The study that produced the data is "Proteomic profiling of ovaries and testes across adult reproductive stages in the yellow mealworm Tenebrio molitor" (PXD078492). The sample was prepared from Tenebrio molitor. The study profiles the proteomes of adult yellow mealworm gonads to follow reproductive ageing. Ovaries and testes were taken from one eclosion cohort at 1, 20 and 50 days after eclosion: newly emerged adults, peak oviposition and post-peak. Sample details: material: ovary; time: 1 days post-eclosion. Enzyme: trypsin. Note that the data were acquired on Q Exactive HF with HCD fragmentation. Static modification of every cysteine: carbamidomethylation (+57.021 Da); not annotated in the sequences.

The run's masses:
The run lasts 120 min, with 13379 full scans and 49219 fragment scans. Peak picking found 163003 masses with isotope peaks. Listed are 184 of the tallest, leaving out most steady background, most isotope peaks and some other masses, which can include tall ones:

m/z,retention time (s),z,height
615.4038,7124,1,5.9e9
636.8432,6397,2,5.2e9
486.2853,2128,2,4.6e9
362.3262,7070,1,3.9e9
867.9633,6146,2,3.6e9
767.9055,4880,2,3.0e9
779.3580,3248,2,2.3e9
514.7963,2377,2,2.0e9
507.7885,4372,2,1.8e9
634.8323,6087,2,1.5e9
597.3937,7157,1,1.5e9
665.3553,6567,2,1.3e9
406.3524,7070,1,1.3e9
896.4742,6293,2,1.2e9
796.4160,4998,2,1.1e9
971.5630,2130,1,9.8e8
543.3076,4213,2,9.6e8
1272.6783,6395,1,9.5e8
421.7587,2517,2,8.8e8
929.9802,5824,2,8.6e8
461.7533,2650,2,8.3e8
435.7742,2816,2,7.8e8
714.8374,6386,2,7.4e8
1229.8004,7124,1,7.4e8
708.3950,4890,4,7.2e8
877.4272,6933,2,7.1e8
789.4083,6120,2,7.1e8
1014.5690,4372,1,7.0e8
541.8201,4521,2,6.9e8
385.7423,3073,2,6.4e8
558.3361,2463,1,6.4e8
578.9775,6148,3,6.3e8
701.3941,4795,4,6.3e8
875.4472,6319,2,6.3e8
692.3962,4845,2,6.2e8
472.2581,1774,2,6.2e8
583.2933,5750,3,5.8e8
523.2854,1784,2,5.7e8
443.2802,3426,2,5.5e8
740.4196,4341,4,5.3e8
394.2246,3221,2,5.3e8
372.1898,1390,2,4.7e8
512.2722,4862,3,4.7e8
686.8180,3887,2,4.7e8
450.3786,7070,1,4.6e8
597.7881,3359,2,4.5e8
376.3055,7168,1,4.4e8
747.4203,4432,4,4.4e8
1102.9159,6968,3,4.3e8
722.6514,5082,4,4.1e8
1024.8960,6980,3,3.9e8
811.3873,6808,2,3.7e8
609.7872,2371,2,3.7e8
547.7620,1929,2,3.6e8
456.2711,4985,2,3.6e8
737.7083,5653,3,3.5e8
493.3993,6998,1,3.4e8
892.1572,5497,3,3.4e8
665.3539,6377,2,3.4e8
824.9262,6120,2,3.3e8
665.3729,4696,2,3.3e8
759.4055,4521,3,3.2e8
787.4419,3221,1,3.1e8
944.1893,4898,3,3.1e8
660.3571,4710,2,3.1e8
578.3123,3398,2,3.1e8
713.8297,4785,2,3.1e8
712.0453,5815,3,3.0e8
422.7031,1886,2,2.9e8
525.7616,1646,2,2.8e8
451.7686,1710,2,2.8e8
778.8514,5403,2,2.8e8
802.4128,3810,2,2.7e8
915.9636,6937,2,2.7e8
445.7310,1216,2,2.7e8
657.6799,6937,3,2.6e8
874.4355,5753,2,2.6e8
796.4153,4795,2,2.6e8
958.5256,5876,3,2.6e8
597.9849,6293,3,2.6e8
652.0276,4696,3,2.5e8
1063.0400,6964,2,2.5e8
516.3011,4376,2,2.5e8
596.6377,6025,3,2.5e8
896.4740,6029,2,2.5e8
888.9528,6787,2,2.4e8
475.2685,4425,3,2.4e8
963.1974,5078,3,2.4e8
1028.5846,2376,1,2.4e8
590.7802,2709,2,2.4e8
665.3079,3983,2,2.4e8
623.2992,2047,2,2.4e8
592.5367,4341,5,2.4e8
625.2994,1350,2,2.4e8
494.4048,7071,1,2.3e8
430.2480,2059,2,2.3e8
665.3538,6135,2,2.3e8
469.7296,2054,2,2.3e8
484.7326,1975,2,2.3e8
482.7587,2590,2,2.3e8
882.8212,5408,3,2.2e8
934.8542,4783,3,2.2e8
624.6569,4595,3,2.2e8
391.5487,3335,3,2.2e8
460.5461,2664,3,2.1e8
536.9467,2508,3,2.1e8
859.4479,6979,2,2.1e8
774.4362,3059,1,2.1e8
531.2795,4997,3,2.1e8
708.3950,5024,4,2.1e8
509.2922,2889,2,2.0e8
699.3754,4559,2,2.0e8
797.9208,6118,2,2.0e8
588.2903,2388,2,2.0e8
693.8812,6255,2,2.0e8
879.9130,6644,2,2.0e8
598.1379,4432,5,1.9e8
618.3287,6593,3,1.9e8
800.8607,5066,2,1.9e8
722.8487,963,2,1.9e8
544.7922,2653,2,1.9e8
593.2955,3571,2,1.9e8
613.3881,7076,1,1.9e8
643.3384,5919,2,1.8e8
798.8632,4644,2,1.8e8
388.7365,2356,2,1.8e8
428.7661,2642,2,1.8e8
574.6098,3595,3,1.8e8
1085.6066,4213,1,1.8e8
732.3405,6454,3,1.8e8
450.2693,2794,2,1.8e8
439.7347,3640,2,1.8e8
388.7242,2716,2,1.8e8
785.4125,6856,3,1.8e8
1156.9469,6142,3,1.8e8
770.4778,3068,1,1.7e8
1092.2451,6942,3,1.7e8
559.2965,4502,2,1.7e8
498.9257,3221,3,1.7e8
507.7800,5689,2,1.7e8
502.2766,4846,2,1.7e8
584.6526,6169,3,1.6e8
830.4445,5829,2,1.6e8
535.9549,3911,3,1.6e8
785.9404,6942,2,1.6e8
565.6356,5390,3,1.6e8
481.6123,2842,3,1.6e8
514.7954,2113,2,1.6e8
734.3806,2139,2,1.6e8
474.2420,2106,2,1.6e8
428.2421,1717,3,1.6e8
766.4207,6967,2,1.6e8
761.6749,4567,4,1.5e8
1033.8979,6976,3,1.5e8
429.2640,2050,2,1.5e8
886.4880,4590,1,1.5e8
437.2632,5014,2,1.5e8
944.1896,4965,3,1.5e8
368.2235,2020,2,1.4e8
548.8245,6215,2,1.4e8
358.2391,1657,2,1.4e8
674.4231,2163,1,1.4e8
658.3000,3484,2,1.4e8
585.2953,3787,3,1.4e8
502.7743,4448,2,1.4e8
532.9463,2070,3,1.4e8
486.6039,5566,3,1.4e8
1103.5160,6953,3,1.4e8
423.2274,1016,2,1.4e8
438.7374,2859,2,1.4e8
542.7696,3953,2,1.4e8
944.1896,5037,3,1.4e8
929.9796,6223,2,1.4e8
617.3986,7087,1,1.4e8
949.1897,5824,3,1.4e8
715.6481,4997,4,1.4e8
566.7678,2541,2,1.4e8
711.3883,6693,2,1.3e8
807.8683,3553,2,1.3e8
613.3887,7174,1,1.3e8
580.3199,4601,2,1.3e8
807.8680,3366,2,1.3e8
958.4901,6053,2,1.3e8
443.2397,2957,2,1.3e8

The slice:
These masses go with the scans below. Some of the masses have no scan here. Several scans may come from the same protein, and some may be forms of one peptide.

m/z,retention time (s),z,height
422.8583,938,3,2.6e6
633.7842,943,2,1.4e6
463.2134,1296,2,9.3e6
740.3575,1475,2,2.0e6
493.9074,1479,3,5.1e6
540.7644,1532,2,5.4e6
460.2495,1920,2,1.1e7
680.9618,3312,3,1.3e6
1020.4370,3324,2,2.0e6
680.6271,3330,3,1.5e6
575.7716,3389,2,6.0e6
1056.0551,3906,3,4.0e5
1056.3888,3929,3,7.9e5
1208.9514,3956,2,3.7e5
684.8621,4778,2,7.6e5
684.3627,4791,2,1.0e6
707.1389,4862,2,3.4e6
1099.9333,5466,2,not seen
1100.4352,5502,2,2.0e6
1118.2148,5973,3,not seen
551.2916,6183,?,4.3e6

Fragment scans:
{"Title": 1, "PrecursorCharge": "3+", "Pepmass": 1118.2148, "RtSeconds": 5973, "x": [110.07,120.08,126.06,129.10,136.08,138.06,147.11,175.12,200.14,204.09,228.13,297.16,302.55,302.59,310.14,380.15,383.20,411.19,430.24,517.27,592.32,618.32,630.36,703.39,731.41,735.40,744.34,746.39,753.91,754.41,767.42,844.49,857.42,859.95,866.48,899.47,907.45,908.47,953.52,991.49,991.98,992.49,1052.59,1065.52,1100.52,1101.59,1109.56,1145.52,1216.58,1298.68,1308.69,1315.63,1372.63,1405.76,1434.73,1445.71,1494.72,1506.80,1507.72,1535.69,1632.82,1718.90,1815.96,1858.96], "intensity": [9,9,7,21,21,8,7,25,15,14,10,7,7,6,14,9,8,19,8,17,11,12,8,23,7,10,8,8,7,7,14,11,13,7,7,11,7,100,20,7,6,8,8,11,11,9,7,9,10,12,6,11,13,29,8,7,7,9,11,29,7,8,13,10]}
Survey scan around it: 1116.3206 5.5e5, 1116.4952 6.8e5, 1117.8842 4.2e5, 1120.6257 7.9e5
Peak annotations: 175.12 (y1+ +R) | 517.27 (y4+ +QVD) | 630.36 (y5+ +L) | 767.42 (y6+ +H) | 866.48 (y7+ +V) | 953.52 (y8+ +S) | 1052.59 (y9+ +V) | 1308.69 (y12+ +GAQ) | 1405.76 (y13+ +P) | 703.39 (y13++) | 1506.80 (y14+ +T) | 753.91 (y14++) | 1718.90 (y16+ +PD) | 859.95 (y16++) | 1815.96 (y17+ +P) | 908.47 (y17++) | 744.34 (b7+) | 857.42 (b8+ +I) | 1145.52 (b10+ +CQ) | 1315.63 (b12+ +AV) | 1372.63 (b13+ +G) | 1535.69 (b14+ +Y) | 899.47 (y17-H2O++) | 200.14 (internal QV-CO) | 228.13 (internal QV) | 310.14 (internal PPD) | 411.19 (internal PPDT) | 110.07 (imm(H)) | 136.08 (imm(Y)) | 754.41 (y14++ isotope)
Best candidate: VEHGGTYICQAVGYPPDTPGAQVSVHLQVDR as its M+2 isotope
Confidence: 0.99

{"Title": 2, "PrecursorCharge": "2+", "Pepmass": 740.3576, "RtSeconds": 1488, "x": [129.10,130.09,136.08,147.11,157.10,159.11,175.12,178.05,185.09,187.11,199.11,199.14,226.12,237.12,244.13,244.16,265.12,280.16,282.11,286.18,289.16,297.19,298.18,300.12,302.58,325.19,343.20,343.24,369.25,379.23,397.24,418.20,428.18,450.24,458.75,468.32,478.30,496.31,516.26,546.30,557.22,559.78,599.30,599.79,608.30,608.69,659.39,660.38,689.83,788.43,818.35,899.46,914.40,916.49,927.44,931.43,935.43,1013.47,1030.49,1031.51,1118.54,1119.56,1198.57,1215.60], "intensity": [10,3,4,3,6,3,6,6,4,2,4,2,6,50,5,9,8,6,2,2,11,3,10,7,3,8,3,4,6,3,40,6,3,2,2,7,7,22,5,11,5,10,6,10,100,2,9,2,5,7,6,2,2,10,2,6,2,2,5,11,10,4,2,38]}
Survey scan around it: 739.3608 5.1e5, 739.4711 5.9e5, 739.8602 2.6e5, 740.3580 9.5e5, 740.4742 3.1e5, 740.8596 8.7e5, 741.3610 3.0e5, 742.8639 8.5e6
Peak annotations: 175.12 (y1+ +R) | 289.16 (y2+ +N) | 418.20 (y3+ +E) | 546.30 (y4+ +K) | 659.39 (y5+ +I) | 788.43 (y6+ +E) | 916.49 (y7+ +Q) | 458.75 (y7++) | 1031.51 (y8+ +D) | 516.26 (y8++) | 1118.54 (y9+ +S) | 559.78 (y9++) | 1215.60 (y10+ +P) | 608.30 (y10++) | 689.83 (y11++ +Y) | 265.12 (b2+ +TY) | 899.46 (y7-NH3+) | 450.24 (y7-NH3++) | 1198.57 (y10-NH3+) | 599.30 (y10-H2O++) | 599.79 (y10-NH3++) | 237.12 (a2+) | 157.10 (internal PS-CO) | 185.09 (internal PS) | 282.11 (internal PSD-H2O) | 300.12 (internal PSD) | 428.18 (internal PSDQ) | 557.22 (internal PSDQE) | 136.08 (imm(Y))
Best candidate: TYPSDQEIKENR
Confidence: 0.99

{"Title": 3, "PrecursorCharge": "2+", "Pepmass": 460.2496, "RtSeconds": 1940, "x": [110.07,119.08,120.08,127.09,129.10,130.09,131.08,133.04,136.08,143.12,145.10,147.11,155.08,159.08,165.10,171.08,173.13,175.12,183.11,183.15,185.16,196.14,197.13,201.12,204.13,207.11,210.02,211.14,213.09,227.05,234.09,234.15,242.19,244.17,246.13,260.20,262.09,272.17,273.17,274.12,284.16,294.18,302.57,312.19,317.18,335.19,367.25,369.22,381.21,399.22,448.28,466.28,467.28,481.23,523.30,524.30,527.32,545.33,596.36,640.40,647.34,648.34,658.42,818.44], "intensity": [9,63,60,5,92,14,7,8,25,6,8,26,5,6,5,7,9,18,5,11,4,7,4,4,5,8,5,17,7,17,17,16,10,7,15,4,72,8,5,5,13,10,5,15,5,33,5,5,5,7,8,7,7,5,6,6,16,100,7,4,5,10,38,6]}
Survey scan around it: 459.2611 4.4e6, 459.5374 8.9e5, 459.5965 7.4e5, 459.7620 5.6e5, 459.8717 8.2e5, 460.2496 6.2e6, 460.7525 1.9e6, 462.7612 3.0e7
Peak annotations: 147.11 (y1+ +K) | 234.15 (y2+ +S) | 335.19 (y3+ +T) | 448.28 (y4+ +L) | 545.33 (y5+ +P) | 273.17 (y5++) | 658.42 (y6+ +I) | 818.44 (y7+ +C) | 262.09 (b2+ +TC) | 129.10 (y1-H2O+) | 130.09 (y1-NH3+) | 317.18 (y3-H2O+) | 527.32 (y5-H2O+) | 640.40 (y6-H2O+) | 234.09 (a2+) | 294.18 (internal PLT-H2O) | 312.19 (internal PLT) | 399.22 (internal PLTS) | 133.04 (imm(C(cam)))
Best candidate: TCIPLTSK
Confidence: 0.99

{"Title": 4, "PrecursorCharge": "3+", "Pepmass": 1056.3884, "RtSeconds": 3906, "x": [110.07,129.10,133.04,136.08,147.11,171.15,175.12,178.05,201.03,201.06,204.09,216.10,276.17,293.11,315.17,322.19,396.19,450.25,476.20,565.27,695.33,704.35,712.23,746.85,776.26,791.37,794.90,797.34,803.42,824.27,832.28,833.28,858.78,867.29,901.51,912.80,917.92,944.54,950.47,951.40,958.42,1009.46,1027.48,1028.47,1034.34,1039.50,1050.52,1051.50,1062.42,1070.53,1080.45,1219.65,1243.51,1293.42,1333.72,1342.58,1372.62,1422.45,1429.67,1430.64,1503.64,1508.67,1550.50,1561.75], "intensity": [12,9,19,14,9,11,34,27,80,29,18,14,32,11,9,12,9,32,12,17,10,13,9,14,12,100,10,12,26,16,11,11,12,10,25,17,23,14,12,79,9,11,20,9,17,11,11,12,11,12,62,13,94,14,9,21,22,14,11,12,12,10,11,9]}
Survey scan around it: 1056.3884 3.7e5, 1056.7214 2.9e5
Peak annotations: 175.12 (y1+ +R) | 322.19 (y2+ +F) | 450.25 (y3+ +Q) | 565.27 (y4+ +D) | 791.37 (y6+ +PE) | 396.19 (y6++) | 951.40 (y7+ +C) | 476.20 (y7++) | 1080.45 (y8+ +E) | 1243.51 (y9+ +Y) | 1342.58 (y10+ +V) | 832.28 (b7+) | 1034.34 (b9+ +SD) | 1293.42 (b12+ +GSD) | 1422.45 (b13+ +E) | 1550.50 (b14+ +Q) | 912.80 (b16++ +NC) | 1062.42 (y8-H2O+) | 824.27 (b15-NH3++) | 133.04 (a1+) | 293.11 (internal YE) | 110.07 (imm(H)) | 136.08 (imm(Y)) | 833.28 (b7+ isotope)
Best candidate: CDGTTHCSDGSDEQNCVYECPEDQFR as its M+1 isotope
Confidence: 0.95

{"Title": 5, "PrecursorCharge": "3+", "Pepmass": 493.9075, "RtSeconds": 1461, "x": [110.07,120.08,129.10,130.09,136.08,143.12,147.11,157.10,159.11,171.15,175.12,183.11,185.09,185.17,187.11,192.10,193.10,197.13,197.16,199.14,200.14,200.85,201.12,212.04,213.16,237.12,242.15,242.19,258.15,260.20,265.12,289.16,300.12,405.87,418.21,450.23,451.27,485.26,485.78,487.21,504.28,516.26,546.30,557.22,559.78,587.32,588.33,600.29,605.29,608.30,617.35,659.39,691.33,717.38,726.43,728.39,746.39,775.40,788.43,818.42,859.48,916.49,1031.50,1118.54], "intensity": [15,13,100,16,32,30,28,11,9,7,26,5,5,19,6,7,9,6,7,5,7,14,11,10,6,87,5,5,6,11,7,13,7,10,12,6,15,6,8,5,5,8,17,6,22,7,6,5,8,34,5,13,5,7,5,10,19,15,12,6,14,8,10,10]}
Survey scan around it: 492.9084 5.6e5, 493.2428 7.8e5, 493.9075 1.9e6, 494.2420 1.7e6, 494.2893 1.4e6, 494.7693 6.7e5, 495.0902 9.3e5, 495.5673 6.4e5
Same neutral mass as scan 2, at another charge and at about the same time. The peaks in common include that scan's y4+, y5+, y6+, y7+, y8++, y9+, y9++ and y10++.
Peak annotations: 175.12 (y1+ +R) | 289.16 (y2+ +N) | 418.21 (y3+ +E) | 546.30 (y4+ +K) | 659.39 (y5+ +I) | 788.43 (y6+ +E) | 916.49 (y7+ +Q) | 516.26 (y8++ +D) | 1118.54 (y9+ +S) | 559.78 (y9++) | 608.30 (y10++ +P) | 405.87 (y10+++) | 265.12 (b2+ +TY) | 450.23 (y7-NH3++) | 237.12 (a2+) | 300.12 (internal PSD) | 136.08 (imm(Y))
Best candidate: TYPSDQEIKENR
Confidence: 0.99

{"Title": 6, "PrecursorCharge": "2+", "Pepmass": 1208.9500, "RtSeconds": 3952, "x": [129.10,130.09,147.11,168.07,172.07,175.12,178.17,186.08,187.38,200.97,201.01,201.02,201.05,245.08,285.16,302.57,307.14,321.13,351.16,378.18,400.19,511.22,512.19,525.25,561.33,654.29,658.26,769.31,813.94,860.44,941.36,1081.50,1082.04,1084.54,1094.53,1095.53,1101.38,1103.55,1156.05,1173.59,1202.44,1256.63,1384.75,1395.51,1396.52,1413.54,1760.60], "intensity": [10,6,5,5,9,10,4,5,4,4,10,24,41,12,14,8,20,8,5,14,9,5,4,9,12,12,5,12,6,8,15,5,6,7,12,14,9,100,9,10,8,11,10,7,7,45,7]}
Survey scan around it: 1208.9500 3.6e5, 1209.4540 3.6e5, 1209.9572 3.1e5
Peak annotations: 147.11 (y1+ +K) | 307.14 (y2+ +C) | 378.18 (y3+ +A) | 525.25 (y4+ +F) | 654.29 (y5+ +E) | 769.31 (y6+ +D) | 941.36 (y8+ +GD) | 1101.38 (y9+ +C) | 1202.44 (y10+ +T) | 1413.54 (y12+ +PN) | 172.07 (b2+ +NG) | 285.16 (b3+ +L) | 400.19 (b4+ +D) | 658.26 (b6+ +EE) | 129.10 (y1-H2O+) | 130.09 (y1-NH3+) | 1395.51 (y12-H2O+) | 1396.52 (y12-NH3+) | 511.22 (b5-H2O+)
Best candidate: NGLDEEGCEPNTCGDDEFACK
Confidence: 0.99

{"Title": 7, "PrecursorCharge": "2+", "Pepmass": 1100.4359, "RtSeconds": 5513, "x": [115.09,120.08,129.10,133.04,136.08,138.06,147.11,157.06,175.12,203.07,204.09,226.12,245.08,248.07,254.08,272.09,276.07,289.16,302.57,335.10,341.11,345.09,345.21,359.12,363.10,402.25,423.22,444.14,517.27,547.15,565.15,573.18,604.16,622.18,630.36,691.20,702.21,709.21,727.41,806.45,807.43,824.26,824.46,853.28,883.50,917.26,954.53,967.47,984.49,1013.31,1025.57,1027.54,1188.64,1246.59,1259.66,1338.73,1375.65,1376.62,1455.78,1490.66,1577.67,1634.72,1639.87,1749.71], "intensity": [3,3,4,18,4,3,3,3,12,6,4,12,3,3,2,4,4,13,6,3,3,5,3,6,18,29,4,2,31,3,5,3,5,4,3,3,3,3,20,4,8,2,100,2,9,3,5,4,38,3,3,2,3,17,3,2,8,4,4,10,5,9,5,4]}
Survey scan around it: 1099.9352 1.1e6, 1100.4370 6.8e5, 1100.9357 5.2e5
Peak annotations: 175.12 (y1+ +R) | 289.16 (y2+ +N) | 402.25 (y3+ +L) | 517.27 (y4+ +D) | 630.36 (y5+ +I) | 727.41 (y6+ +P) | 824.46 (y7+ +P) | 984.49 (y8+ +C) | 1246.59 (y10+ +FD) | 1490.66 (y12+ +DE) | 1634.72 (y14+ +GS) | 203.07 (b2+ +SD) | 363.10 (b3+ +C) | 565.15 (b5+ +SD) | 622.18 (b6+ +G) | 709.21 (b7+ +S) | 806.45 (y7-H2O+) | 807.43 (y7-NH3+) | 967.47 (y8-NH3+) | 345.09 (b3-H2O+) | 547.15 (b5-H2O+) | 604.16 (b6-H2O+) | 691.20 (b7-H2O+) | 335.10 (a3+) | 245.08 (internal DE) | 248.07 (internal CS) | 276.07 (internal DC) | 423.22 (internal PPID) | 120.08 (imm(F)) | 133.04 (imm(C(cam)))
Best candidate: SDCSDGSDEFDCPPIDLNR as its M+1 isotope
Confidence: 0.99

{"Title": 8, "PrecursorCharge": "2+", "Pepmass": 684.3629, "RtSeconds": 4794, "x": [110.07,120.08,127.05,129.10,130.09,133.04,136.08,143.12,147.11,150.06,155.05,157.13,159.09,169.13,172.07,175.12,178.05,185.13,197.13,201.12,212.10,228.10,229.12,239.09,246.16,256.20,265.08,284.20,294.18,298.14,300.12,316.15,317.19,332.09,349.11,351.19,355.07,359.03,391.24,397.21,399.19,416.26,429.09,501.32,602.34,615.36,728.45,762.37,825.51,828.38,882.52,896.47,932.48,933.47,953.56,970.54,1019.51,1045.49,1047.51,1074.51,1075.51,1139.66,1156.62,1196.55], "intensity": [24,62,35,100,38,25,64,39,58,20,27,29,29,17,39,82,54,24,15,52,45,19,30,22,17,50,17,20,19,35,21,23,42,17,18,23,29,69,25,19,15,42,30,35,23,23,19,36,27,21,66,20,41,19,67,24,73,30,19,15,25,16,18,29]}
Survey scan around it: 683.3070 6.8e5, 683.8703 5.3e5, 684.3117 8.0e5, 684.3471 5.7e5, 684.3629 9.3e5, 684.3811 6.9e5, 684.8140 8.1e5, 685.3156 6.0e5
Peak annotations: 175.12 (y1+ +R) | 416.26 (y3+ +QL) | 615.36 (y5+ +QA) | 970.54 (y8+ +NQI) | 1156.62 (y9+ +W) | 212.10 (b2+ +PN) | 159.09 (imm(W))
Best candidate: PNWNQIQAQLR
Confidence: 0.90

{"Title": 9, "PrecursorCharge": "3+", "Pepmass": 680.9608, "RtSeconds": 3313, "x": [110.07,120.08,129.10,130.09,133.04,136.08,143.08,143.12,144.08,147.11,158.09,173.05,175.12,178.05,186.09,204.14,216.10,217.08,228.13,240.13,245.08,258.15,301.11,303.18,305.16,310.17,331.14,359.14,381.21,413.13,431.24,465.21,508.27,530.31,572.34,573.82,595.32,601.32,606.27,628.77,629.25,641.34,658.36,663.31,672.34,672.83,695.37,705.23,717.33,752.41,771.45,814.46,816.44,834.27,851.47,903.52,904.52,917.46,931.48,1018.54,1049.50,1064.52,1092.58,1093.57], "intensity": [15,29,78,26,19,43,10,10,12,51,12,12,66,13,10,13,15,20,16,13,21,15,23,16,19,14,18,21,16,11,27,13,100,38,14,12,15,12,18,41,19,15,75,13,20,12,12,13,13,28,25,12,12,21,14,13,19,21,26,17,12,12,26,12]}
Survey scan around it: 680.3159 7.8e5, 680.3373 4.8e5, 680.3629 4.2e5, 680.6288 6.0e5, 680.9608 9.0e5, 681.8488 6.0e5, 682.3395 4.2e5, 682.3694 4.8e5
Peak annotations: 175.12 (y1+ +R) | 303.18 (y2+ +Q) | 431.24 (y3+ +Q) | 530.31 (y4+ +V) | 658.36 (y5+ +Q) | 771.45 (y6+ +I) | 931.48 (y7+ +C) | 173.05 (b2+ +GD) | 301.11 (b3+ +Q) | 158.09 (y1-NH3+) | 641.34 (y5-NH3+) | 120.08 (imm(F)) | 133.04 (imm(C(cam)))
Best candidate: GDQFSCNDGQCIQVQQR as its M+1 isotope
Confidence: 0.98

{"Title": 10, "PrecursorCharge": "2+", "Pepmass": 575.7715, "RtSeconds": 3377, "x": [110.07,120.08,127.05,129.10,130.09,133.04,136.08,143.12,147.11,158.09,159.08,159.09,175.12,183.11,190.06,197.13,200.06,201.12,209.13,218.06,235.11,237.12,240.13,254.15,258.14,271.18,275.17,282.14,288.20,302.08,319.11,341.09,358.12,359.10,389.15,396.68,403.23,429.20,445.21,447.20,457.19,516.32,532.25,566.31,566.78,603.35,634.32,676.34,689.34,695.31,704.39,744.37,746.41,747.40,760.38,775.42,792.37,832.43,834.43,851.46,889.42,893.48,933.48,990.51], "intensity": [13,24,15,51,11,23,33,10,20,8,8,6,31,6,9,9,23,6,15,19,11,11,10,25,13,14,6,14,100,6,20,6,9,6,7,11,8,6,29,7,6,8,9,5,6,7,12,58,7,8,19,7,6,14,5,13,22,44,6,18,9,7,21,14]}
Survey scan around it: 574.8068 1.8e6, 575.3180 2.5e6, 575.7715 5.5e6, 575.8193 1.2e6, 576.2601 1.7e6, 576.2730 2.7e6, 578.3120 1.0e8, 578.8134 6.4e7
Peak annotations: 175.12 (y1+ +R) | 288.20 (y2+ +I) | 403.23 (y3+ +D) | 516.32 (y4+ +L) | 676.34 (y5+ +C) | 775.42 (y6+ +V) | 832.43 (y7+ +G) | 933.48 (y8+ +T) | 990.51 (y9+ +G) | 218.06 (b2+ +CG) | 319.11 (b3+ +T) | 158.09 (y1-NH3+) | 271.18 (y2-NH3+) | 358.12 (b4-H2O+) | 457.19 (b5-H2O+) | 133.04 (a1+) | 190.06 (a2+) | 159.08 (internal GT) | 240.13 (internal TGV-H2O) | 258.14 (internal TGV) | 389.15 (internal CLD)
Best candidate: CGTGVCLDIR
Confidence: 0.99

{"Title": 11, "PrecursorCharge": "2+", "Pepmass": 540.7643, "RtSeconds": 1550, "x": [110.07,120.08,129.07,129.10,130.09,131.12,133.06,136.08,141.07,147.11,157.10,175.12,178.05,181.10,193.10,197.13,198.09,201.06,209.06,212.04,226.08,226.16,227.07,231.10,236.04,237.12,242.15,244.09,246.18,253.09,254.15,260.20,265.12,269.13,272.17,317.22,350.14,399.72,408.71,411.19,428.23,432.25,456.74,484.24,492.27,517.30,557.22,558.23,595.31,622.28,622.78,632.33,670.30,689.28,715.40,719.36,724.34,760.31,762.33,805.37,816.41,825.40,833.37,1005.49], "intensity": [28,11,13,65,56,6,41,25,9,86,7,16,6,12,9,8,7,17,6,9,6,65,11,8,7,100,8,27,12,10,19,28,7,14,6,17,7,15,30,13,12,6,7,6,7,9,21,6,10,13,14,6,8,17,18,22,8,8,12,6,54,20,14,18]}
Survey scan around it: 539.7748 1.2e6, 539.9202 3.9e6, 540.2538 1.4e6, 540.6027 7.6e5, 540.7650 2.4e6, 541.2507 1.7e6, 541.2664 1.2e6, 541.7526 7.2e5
Compared with scan 2, this peptide measures about 399.19 Da lighter. Shared peaks include that scan's b2+. Moved by the same mass: scan 2's y4+ to 147.11 (y1+ here), y5+ to 260.20 (y2+ here), y7+ to 517.30 (y4+ here), y8+ to 632.33 (y5+ here), y9+ to 719.36 (y6+ here).
Peak annotations: 147.11 (y1+ +K) | 260.20 (y2+ +I) | 517.30 (y4+ +QE) | 632.33 (y5+ +D) | 719.36 (y6+ +S) | 816.41 (y7+ +P) | 408.71 (y7++) | 265.12 (b2+ +TY) | 129.10 (y1-H2O+) | 130.09 (y1-NH3+) | 237.12 (a2+) | 557.22 (internal PSDQE) | 670.30 (internal PSDQEI) | 136.08 (imm(Y))
Best candidate: TYPSDQEIK
Confidence: 0.99

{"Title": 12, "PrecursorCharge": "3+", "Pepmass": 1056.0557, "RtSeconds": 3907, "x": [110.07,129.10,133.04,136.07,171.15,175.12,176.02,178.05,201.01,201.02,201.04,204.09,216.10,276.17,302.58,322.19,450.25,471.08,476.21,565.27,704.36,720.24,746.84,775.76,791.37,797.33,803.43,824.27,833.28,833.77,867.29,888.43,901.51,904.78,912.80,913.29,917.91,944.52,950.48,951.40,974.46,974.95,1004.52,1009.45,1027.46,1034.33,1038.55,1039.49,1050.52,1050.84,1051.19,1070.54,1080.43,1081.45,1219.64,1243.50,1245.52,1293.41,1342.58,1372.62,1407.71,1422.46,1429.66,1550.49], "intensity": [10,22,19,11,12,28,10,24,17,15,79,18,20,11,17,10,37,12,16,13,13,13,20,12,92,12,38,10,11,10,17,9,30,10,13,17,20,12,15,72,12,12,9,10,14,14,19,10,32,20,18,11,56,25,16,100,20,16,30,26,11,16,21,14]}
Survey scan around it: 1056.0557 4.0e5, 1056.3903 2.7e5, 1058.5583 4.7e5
Peak annotations: 175.12 (y1+ +R) | 322.19 (y2+ +F) | 450.25 (y3+ +Q) | 565.27 (y4+ +D) | 791.37 (y6+ +PE) | 951.40 (y7+ +C) | 476.21 (y7++) | 1080.43 (y8+ +E) | 1243.50 (y9+ +Y) | 1342.58 (y10+ +V) | 1034.33 (b9+) | 1293.41 (b12+ +GSD) | 1422.46 (b13+ +E) | 1550.49 (b14+ +Q) | 775.76 (b14++) | 912.80 (b16++ +NC) | 824.27 (b15-NH3++) | 133.04 (a1+) | 110.07 (imm(H)) | 136.07 (imm(Y))
Best candidate: CDGTTHCSDGSDEQNCVYECPEDQFR
Confidence: 0.99

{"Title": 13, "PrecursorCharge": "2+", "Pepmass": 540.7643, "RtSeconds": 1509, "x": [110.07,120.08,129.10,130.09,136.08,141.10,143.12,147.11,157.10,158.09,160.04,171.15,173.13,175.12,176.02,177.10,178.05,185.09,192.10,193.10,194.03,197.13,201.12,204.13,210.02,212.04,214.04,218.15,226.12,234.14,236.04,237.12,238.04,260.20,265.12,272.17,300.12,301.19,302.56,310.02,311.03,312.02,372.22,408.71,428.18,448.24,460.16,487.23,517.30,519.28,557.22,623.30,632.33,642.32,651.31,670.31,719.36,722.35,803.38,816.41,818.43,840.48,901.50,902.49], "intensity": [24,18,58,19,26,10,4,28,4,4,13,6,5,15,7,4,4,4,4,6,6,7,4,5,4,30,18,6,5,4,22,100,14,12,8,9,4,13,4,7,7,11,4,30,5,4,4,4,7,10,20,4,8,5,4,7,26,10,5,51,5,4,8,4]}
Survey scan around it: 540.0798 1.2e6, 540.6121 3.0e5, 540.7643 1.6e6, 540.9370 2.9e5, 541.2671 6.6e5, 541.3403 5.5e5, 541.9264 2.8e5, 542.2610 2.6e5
The same precursor as scan 11. Recurring here: scan 11's b2+, y1+, y2+, y4+, y5+, y6+, y7+ and y7++.
Peak annotations: 147.11 (y1+ +K) | 260.20 (y2+ +I) | 517.30 (y4+ +QE) | 632.33 (y5+ +D) | 719.36 (y6+ +S) | 816.41 (y7+ +P) | 408.71 (y7++) | 265.12 (b2+ +TY) | 129.10 (y1-H2O+) | 130.09 (y1-NH3+) | 237.12 (a2+) | 300.12 (internal PSD) | 428.18 (internal PSDQ) | 460.16 (internal SDQE) | 557.22 (internal PSDQE) | 670.31 (internal PSDQEI) | 136.08 (imm(Y))
Best candidate: TYPSDQEIK
Confidence: 0.99

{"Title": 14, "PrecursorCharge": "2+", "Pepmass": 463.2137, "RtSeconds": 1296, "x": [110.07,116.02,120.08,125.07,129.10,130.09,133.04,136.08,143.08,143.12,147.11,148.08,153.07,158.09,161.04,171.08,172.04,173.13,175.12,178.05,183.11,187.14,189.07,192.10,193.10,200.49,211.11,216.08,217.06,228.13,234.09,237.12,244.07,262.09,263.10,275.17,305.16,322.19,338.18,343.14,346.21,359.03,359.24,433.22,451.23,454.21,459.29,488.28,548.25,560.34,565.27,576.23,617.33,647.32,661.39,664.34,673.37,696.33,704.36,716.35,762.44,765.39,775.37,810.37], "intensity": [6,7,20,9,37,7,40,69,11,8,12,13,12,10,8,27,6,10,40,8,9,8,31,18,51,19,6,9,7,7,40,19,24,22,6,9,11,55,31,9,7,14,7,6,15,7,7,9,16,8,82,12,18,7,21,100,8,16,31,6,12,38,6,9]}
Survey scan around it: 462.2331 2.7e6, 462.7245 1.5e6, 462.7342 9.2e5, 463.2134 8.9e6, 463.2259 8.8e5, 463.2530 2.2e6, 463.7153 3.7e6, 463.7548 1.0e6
Peak annotations: 175.12 (y1+ +R) | 322.19 (y2+ +F) | 451.23 (y3+ +E) | 565.27 (y4+ +N) | 664.34 (y5+ +V) | 765.39 (y6+ +T) | 262.09 (b2+ +CT) | 158.09 (y1-NH3+) | 305.16 (y2-NH3+) | 433.22 (y3-H2O+) | 548.25 (y4-NH3+) | 647.32 (y5-NH3+) | 244.07 (b2-H2O+) | 343.14 (b3-H2O+) | 133.04 (a1+) | 234.09 (a2+) | 454.21 (parent-H2O++) | 120.08 (imm(F))
Best candidate: CTVNEFR
Confidence: 0.99

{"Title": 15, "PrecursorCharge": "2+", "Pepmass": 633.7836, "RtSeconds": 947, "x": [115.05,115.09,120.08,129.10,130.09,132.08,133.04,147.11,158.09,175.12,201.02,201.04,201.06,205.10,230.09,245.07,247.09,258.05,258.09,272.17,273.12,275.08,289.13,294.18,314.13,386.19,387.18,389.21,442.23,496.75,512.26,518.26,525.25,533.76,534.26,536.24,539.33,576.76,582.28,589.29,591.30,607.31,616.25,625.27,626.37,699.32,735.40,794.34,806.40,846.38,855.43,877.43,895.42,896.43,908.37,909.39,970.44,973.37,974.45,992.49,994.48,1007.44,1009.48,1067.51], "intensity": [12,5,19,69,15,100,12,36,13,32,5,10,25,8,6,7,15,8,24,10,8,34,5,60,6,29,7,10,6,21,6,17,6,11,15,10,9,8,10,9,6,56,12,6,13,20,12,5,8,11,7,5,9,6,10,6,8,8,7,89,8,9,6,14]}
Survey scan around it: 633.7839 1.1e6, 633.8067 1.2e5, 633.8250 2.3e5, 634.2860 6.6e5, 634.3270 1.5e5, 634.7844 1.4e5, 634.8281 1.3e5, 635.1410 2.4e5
Peak annotations: 147.11 (y1+ +K) | 294.18 (y2+ +F) | 607.31 (y5+ +PTD) | 735.40 (y6+ +K) | 992.49 (y8+ +PC) | 496.75 (y8++) | 275.08 (b2+ +NC) | 129.10 (y1-H2O+) | 130.09 (y1-NH3+) | 589.29 (y5-H2O+) | 877.43 (y7-H2O+) | 258.05 (b2-NH3+) | 247.09 (a2+) | 625.27 (parent-NH3++) | 314.13 (internal PTD) | 386.19 (internal PCK) | 442.23 (internal KPTD) | 699.32 (internal PCKPTD) | 120.08 (imm(F)) | 133.04 (imm(C(cam)))
Best candidate: NCPCKPTDFK
Confidence: 0.99

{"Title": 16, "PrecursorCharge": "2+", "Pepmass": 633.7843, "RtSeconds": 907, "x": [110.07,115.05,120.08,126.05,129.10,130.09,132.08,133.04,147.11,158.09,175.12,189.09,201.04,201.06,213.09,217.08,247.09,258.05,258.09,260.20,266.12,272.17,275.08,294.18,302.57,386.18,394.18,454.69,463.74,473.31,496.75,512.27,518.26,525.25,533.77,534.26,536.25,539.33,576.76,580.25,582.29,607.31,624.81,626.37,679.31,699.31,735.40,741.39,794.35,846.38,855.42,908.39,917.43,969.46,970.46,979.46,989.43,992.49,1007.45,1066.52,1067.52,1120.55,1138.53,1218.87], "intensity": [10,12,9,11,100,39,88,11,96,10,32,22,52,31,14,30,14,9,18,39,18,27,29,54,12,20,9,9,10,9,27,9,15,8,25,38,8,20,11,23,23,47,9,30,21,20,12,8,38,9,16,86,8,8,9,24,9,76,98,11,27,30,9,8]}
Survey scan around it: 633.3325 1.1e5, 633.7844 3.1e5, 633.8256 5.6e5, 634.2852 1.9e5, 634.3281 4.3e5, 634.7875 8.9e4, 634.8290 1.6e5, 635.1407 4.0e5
The same precursor as scan 15. Recurring here: scan 15's b2+, y1+, y2+, y5+, y6+, y8+ and y8++.
Peak annotations: 147.11 (y1+ +K) | 294.18 (y2+ +F) | 607.31 (y5+ +PTD) | 735.40 (y6+ +K) | 992.49 (y8+ +PC) | 496.75 (y8++) | 576.76 (y9++ +C) | 275.08 (b2+ +NC) | 129.10 (y1-H2O+) | 130.09 (y1-NH3+) | 258.05 (b2-NH3+) | 247.09 (a2+) | 386.18 (internal PCK) | 699.31 (internal PCKPTD) | 120.08 (imm(F)) | 133.04 (imm(C(cam)))
Best candidate: NCPCKPTDFK
Confidence: 0.99

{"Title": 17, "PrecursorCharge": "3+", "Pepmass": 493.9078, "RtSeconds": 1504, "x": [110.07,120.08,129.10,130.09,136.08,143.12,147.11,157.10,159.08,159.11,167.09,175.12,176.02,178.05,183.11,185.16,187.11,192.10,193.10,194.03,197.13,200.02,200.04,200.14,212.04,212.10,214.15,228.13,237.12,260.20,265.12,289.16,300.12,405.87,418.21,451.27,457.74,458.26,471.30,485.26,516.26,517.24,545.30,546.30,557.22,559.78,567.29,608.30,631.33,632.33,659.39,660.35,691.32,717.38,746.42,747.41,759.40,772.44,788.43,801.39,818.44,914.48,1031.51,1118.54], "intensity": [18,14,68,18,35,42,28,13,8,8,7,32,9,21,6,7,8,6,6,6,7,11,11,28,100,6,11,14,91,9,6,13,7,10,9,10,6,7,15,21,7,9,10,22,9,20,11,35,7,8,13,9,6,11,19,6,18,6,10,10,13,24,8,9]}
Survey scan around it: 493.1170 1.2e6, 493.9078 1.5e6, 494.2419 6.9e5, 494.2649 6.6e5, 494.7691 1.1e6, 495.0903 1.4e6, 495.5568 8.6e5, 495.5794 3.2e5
Same precursor as scan 5. The peaks in common include scan 5's y4+, y5+, y6+, y8++, y9+, y9++, y10++ and y10+++.
Peak annotations: 175.12 (y1+ +R) | 289.16 (y2+ +N) | 418.21 (y3+ +E) | 546.30 (y4+ +K) | 659.39 (y5+ +I) | 788.43 (y6+ +E) | 1031.51 (y8+ +DQ) | 516.26 (y8++) | 1118.54 (y9+ +S) | 559.78 (y9++) | 608.30 (y10++ +P) | 405.87 (y10+++) | 265.12 (b2+ +TY) | 237.12 (a2+) | 300.12 (internal PSD) | 136.08 (imm(Y))
Best candidate: TYPSDQEIKENR
Confidence: 0.99

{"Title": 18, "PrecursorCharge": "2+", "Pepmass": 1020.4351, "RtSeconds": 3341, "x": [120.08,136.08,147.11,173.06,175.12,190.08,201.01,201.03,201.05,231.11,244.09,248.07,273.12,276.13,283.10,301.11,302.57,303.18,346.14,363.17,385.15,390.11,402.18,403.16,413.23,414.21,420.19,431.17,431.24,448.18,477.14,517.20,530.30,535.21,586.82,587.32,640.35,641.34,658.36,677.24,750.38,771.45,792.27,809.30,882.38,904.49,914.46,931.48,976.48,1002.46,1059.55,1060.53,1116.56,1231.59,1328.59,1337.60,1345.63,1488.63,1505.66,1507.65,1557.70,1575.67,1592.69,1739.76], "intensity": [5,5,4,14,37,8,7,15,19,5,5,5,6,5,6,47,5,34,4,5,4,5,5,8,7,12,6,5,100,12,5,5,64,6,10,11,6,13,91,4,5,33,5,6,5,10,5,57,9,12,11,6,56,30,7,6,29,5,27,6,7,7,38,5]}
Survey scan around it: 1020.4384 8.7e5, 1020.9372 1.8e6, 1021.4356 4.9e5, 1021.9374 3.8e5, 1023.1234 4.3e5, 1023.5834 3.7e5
Peak annotations: 175.12 (y1+ +R) | 303.18 (y2+ +Q) | 431.24 (y3+ +Q) | 530.30 (y4+ +V) | 658.36 (y5+ +Q) | 771.45 (y6+ +I) | 931.48 (y7+ +C) | 1116.56 (y9+ +GQ) | 1231.59 (y10+ +D) | 1345.63 (y11+ +N) | 1505.66 (y12+ +C) | 1592.69 (y13+ +S) | 1739.76 (y14+ +F) | 173.06 (b2+ +GD) | 301.11 (b3+ +Q) | 448.18 (b4+ +F) | 535.21 (b5+ +S) | 413.23 (y3-H2O+) | 414.21 (y3-NH3+) | 641.34 (y5-NH3+) | 1328.59 (y11-NH3+) | 1488.63 (y12-NH3+) | 1575.67 (y13-NH3+) | 283.10 (b3-H2O+) | 517.20 (b5-H2O+) | 677.24 (b6-H2O+) | 273.12 (a3+) | 420.19 (a4+) | 244.09 (internal DQ) | 248.07 (internal SC) | 276.13 (internal QF) | 363.17 (internal QFS) | 390.11 (internal CND) | 402.18 (internal QCI) | 477.14 (internal SCND) | 120.08 (imm(F))
Best candidate: GDQFSCNDGQCIQVQQR
Confidence: 0.99

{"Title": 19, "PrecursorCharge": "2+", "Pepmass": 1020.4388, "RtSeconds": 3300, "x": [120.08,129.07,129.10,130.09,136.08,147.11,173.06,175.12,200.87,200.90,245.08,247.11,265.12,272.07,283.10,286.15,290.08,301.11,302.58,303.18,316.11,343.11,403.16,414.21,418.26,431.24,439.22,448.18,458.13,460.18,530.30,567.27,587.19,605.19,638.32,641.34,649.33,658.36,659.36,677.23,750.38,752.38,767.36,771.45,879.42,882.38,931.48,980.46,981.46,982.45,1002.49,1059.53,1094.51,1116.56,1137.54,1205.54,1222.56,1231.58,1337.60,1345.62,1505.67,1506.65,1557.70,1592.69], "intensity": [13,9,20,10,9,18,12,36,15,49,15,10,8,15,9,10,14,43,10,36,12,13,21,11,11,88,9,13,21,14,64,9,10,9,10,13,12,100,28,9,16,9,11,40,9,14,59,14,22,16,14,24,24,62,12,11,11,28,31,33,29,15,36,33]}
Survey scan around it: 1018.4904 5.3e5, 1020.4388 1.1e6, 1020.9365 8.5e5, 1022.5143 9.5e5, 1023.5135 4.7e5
Same precursor as scan 18. The peaks in common include scan 18's y5+, y6+, y7+, y9+, y10+, y11+, y12+ and y13+.
Peak annotations: 175.12 (y1+ +R) | 303.18 (y2+ +Q) | 431.24 (y3+ +Q) | 530.30 (y4+ +V) | 658.36 (y5+ +Q) | 771.45 (y6+ +I) | 931.48 (y7+ +C) | 1059.53 (y8+ +Q) | 1116.56 (y9+ +G) | 1231.58 (y10+ +D) | 1345.62 (y11+ +N) | 1505.67 (y12+ +C) | 1592.69 (y13+ +S) | 173.06 (b2+ +GD) | 301.11 (b3+ +Q) | 448.18 (b4+ +F) | 286.15 (y2-NH3+) | 414.21 (y3-NH3+) | 641.34 (y5-NH3+) | 283.10 (b3-H2O+) | 677.23 (b6-H2O+) | 120.08 (imm(F))
Best candidate: GDQFSCNDGQCIQVQQR
Confidence: 0.99

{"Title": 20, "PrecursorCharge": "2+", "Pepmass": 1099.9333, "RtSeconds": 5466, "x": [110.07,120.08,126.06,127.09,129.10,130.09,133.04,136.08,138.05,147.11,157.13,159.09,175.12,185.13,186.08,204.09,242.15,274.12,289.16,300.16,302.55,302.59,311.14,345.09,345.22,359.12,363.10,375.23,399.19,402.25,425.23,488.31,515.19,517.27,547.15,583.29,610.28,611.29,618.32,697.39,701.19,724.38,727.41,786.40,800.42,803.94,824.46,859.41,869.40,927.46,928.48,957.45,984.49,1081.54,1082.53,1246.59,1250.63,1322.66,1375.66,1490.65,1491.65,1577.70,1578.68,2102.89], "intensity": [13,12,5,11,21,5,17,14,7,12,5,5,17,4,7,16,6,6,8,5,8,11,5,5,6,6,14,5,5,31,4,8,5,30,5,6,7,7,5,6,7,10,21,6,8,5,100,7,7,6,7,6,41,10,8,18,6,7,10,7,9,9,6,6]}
Peak annotations: 175.12 (y1+ +R) | 289.16 (y2+ +N) | 402.25 (y3+ +L) | 517.27 (y4+ +D) | 727.41 (y6+ +PI) | 824.46 (y7+ +P) | 984.49 (y8+ +C) | 1246.59 (y10+ +FD) | 1490.65 (y12+ +DE) | 1577.70 (y13+ +S) | 363.10 (b3+ +SDC) | 345.09 (b3-H2O+) | 547.15 (b5-H2O+) | 120.08 (imm(F)) | 133.04 (imm(C(cam))) | 1491.65 (y12+ isotope)
Best candidate: SDCSDGSDEFDCPPIDLNR
Confidence: 0.99

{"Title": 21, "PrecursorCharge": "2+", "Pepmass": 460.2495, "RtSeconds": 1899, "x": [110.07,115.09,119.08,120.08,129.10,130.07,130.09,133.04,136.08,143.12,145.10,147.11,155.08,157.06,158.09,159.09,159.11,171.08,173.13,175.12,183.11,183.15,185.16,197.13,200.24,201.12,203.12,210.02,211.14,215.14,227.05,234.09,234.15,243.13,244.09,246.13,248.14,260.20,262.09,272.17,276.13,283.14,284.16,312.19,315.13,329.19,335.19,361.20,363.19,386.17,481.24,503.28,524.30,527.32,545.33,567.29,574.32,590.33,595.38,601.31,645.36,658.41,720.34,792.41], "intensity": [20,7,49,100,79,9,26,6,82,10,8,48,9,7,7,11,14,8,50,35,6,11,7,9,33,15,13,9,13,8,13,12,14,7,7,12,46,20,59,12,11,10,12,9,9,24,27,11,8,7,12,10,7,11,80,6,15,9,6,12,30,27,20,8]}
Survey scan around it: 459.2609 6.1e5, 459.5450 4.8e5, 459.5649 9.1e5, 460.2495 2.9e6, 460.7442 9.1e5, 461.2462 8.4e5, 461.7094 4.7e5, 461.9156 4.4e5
The same precursor as scan 3. Recurring here: scan 3's b2+, y1+, y2+, y3+, y5+ and y6+.
Peak annotations: 147.11 (y1+ +K) | 234.15 (y2+ +S) | 335.19 (y3+ +T) | 545.33 (y5+ +PL) | 658.41 (y6+ +I) | 262.09 (b2+ +TC) | 129.10 (y1-H2O+) | 130.09 (y1-NH3+) | 527.32 (y5-H2O+) | 234.09 (a2+) | 312.19 (internal PLT) | 133.04 (imm(C(cam)))
Best candidate: TCIPLTSK
Confidence: 0.98

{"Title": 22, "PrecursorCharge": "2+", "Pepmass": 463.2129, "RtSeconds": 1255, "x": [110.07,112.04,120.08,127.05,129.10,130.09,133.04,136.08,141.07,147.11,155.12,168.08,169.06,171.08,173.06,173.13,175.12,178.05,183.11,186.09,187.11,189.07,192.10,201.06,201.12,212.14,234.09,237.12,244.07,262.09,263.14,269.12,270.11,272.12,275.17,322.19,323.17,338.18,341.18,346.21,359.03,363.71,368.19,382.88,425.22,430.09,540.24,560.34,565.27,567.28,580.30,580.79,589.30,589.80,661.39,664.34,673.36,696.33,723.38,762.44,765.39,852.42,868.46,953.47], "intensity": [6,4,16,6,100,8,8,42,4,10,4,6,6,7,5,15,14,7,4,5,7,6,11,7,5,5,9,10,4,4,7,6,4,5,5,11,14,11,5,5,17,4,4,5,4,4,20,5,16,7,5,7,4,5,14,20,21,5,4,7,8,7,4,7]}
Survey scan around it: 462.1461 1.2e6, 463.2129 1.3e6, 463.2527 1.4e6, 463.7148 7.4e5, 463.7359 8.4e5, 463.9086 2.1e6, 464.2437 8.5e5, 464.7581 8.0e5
Same precursor as scan 14. The peaks in common include that scan's b2+, y1+, y2+, y4+, y5+ and y6+.
Peak annotations: 175.12 (y1+ +R) | 322.19 (y2+ +F) | 565.27 (y4+ +NE) | 664.34 (y5+ +V) | 765.39 (y6+ +T) | 262.09 (b2+ +CT) | 244.07 (b2-H2O+) | 133.04 (a1+) | 234.09 (a2+) | 120.08 (imm(F))
Best candidate: CTVNEFR
Confidence: 0.99

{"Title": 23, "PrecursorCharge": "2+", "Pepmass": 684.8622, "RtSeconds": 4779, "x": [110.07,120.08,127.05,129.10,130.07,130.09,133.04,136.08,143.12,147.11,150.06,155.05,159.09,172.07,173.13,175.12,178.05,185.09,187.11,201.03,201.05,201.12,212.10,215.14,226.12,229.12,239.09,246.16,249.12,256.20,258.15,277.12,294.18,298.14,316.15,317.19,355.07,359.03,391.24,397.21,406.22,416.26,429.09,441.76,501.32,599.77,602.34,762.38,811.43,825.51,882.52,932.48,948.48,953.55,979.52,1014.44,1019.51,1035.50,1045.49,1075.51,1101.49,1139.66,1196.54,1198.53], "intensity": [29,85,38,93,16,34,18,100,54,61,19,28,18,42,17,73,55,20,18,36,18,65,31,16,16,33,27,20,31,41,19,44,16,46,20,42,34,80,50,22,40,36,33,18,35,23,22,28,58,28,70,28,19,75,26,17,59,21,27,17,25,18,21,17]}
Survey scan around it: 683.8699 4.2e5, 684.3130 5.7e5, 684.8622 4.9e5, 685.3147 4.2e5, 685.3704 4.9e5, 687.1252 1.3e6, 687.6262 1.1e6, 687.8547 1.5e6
Peak annotations: no ion series assigned
Best candidate: none found

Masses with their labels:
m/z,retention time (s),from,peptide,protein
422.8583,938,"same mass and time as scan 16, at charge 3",NCPCKPTDFK,Basement membrane-specific heparan sulfate proteoglycan core protein (A0A8J6HA11)
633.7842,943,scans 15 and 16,NCPCKPTDFK,Basement membrane-specific heparan sulfate proteoglycan core protein (A0A8J6HA11)
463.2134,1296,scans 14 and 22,CTVNEFR,Basement membrane-specific heparan sulfate proteoglycan core protein (A0A8J6HA11)
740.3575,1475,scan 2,TYPSDQEIKENR,Basement membrane-specific heparan sulfate proteoglycan core protein (A0A8J6HA11)
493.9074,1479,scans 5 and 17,TYPSDQEIKENR,Basement membrane-specific heparan sulfate proteoglycan core protein (A0A8J6HA11)
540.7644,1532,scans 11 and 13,TYPSDQEIK,Basement membrane-specific heparan sulfate proteoglycan core protein (A0A8J6HA11)
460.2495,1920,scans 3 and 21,TCIPLTSK,Basement membrane-specific heparan sulfate proteoglycan core protein (A0A8J6HA11)
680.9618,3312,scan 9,GDQFSCNDGQCIQVQQR as its M+1 isotope,Basement membrane-specific heparan sulfate proteoglycan core protein (A0A8J6HA11)
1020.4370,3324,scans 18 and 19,GDQFSCNDGQCIQVQQR,Basement membrane-specific heparan sulfate proteoglycan core protein (A0A8J6HA11)
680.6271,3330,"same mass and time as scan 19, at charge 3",GDQFSCNDGQCIQVQQR,Basement membrane-specific heparan sulfate proteoglycan core protein (A0A8J6HA11)
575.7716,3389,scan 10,CGTGVCLDIR,Basement membrane-specific heparan sulfate proteoglycan core protein (A0A8J6HA11)
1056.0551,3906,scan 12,CDGTTHCSDGSDEQNCVYECPEDQFR,Basement membrane-specific heparan sulfate proteoglycan core protein (A0A8J6HA11)
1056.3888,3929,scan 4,CDGTTHCSDGSDEQNCVYECPEDQFR as its M+1 isotope,Basement membrane-specific heparan sulfate proteoglycan core protein (A0A8J6HA11)
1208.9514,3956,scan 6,NGLDEEGCEPNTCGDDEFACK,Basement membrane-specific heparan sulfate proteoglycan core protein (A0A8J6HA11)
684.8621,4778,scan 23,unassigned,-
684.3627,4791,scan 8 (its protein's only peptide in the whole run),PNWNQIQAQLR,Peptidyl-prolyl cis-trans isomerase H (A0A8J6L7R3) (rests on one peptide)
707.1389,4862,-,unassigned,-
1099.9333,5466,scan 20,SDCSDGSDEFDCPPIDLNR,Basement membrane-specific heparan sulfate proteoglycan core protein (A0A8J6HA11)
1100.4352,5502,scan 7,SDCSDGSDEFDCPPIDLNR as its M+1 isotope,Basement membrane-specific heparan sulfate proteoglycan core protein (A0A8J6HA11)
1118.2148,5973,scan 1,VEHGGTYICQAVGYPPDTPGAQVSVHLQVDR as its M+2 isotope,Basement membrane-specific heparan sulfate proteoglycan core protein (A0A8J6HA11)
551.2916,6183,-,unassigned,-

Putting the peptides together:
- Scans 1, 2, 3, 4, 5, 6, 7, 9, 10, 11, 12, 13, 14, 15, 16, 17, 18, 19, 20, 21 and 22: 11 peptides of Basement membrane-specific heparan sulfate proteoglycan core protein (GEV33_012193, A0A8J6HA11). These scans cover residues 12-28, 59-66, 81-90, 271-306, 358-378, 393-418, 613-624 and 668-698 of its 4231 residues.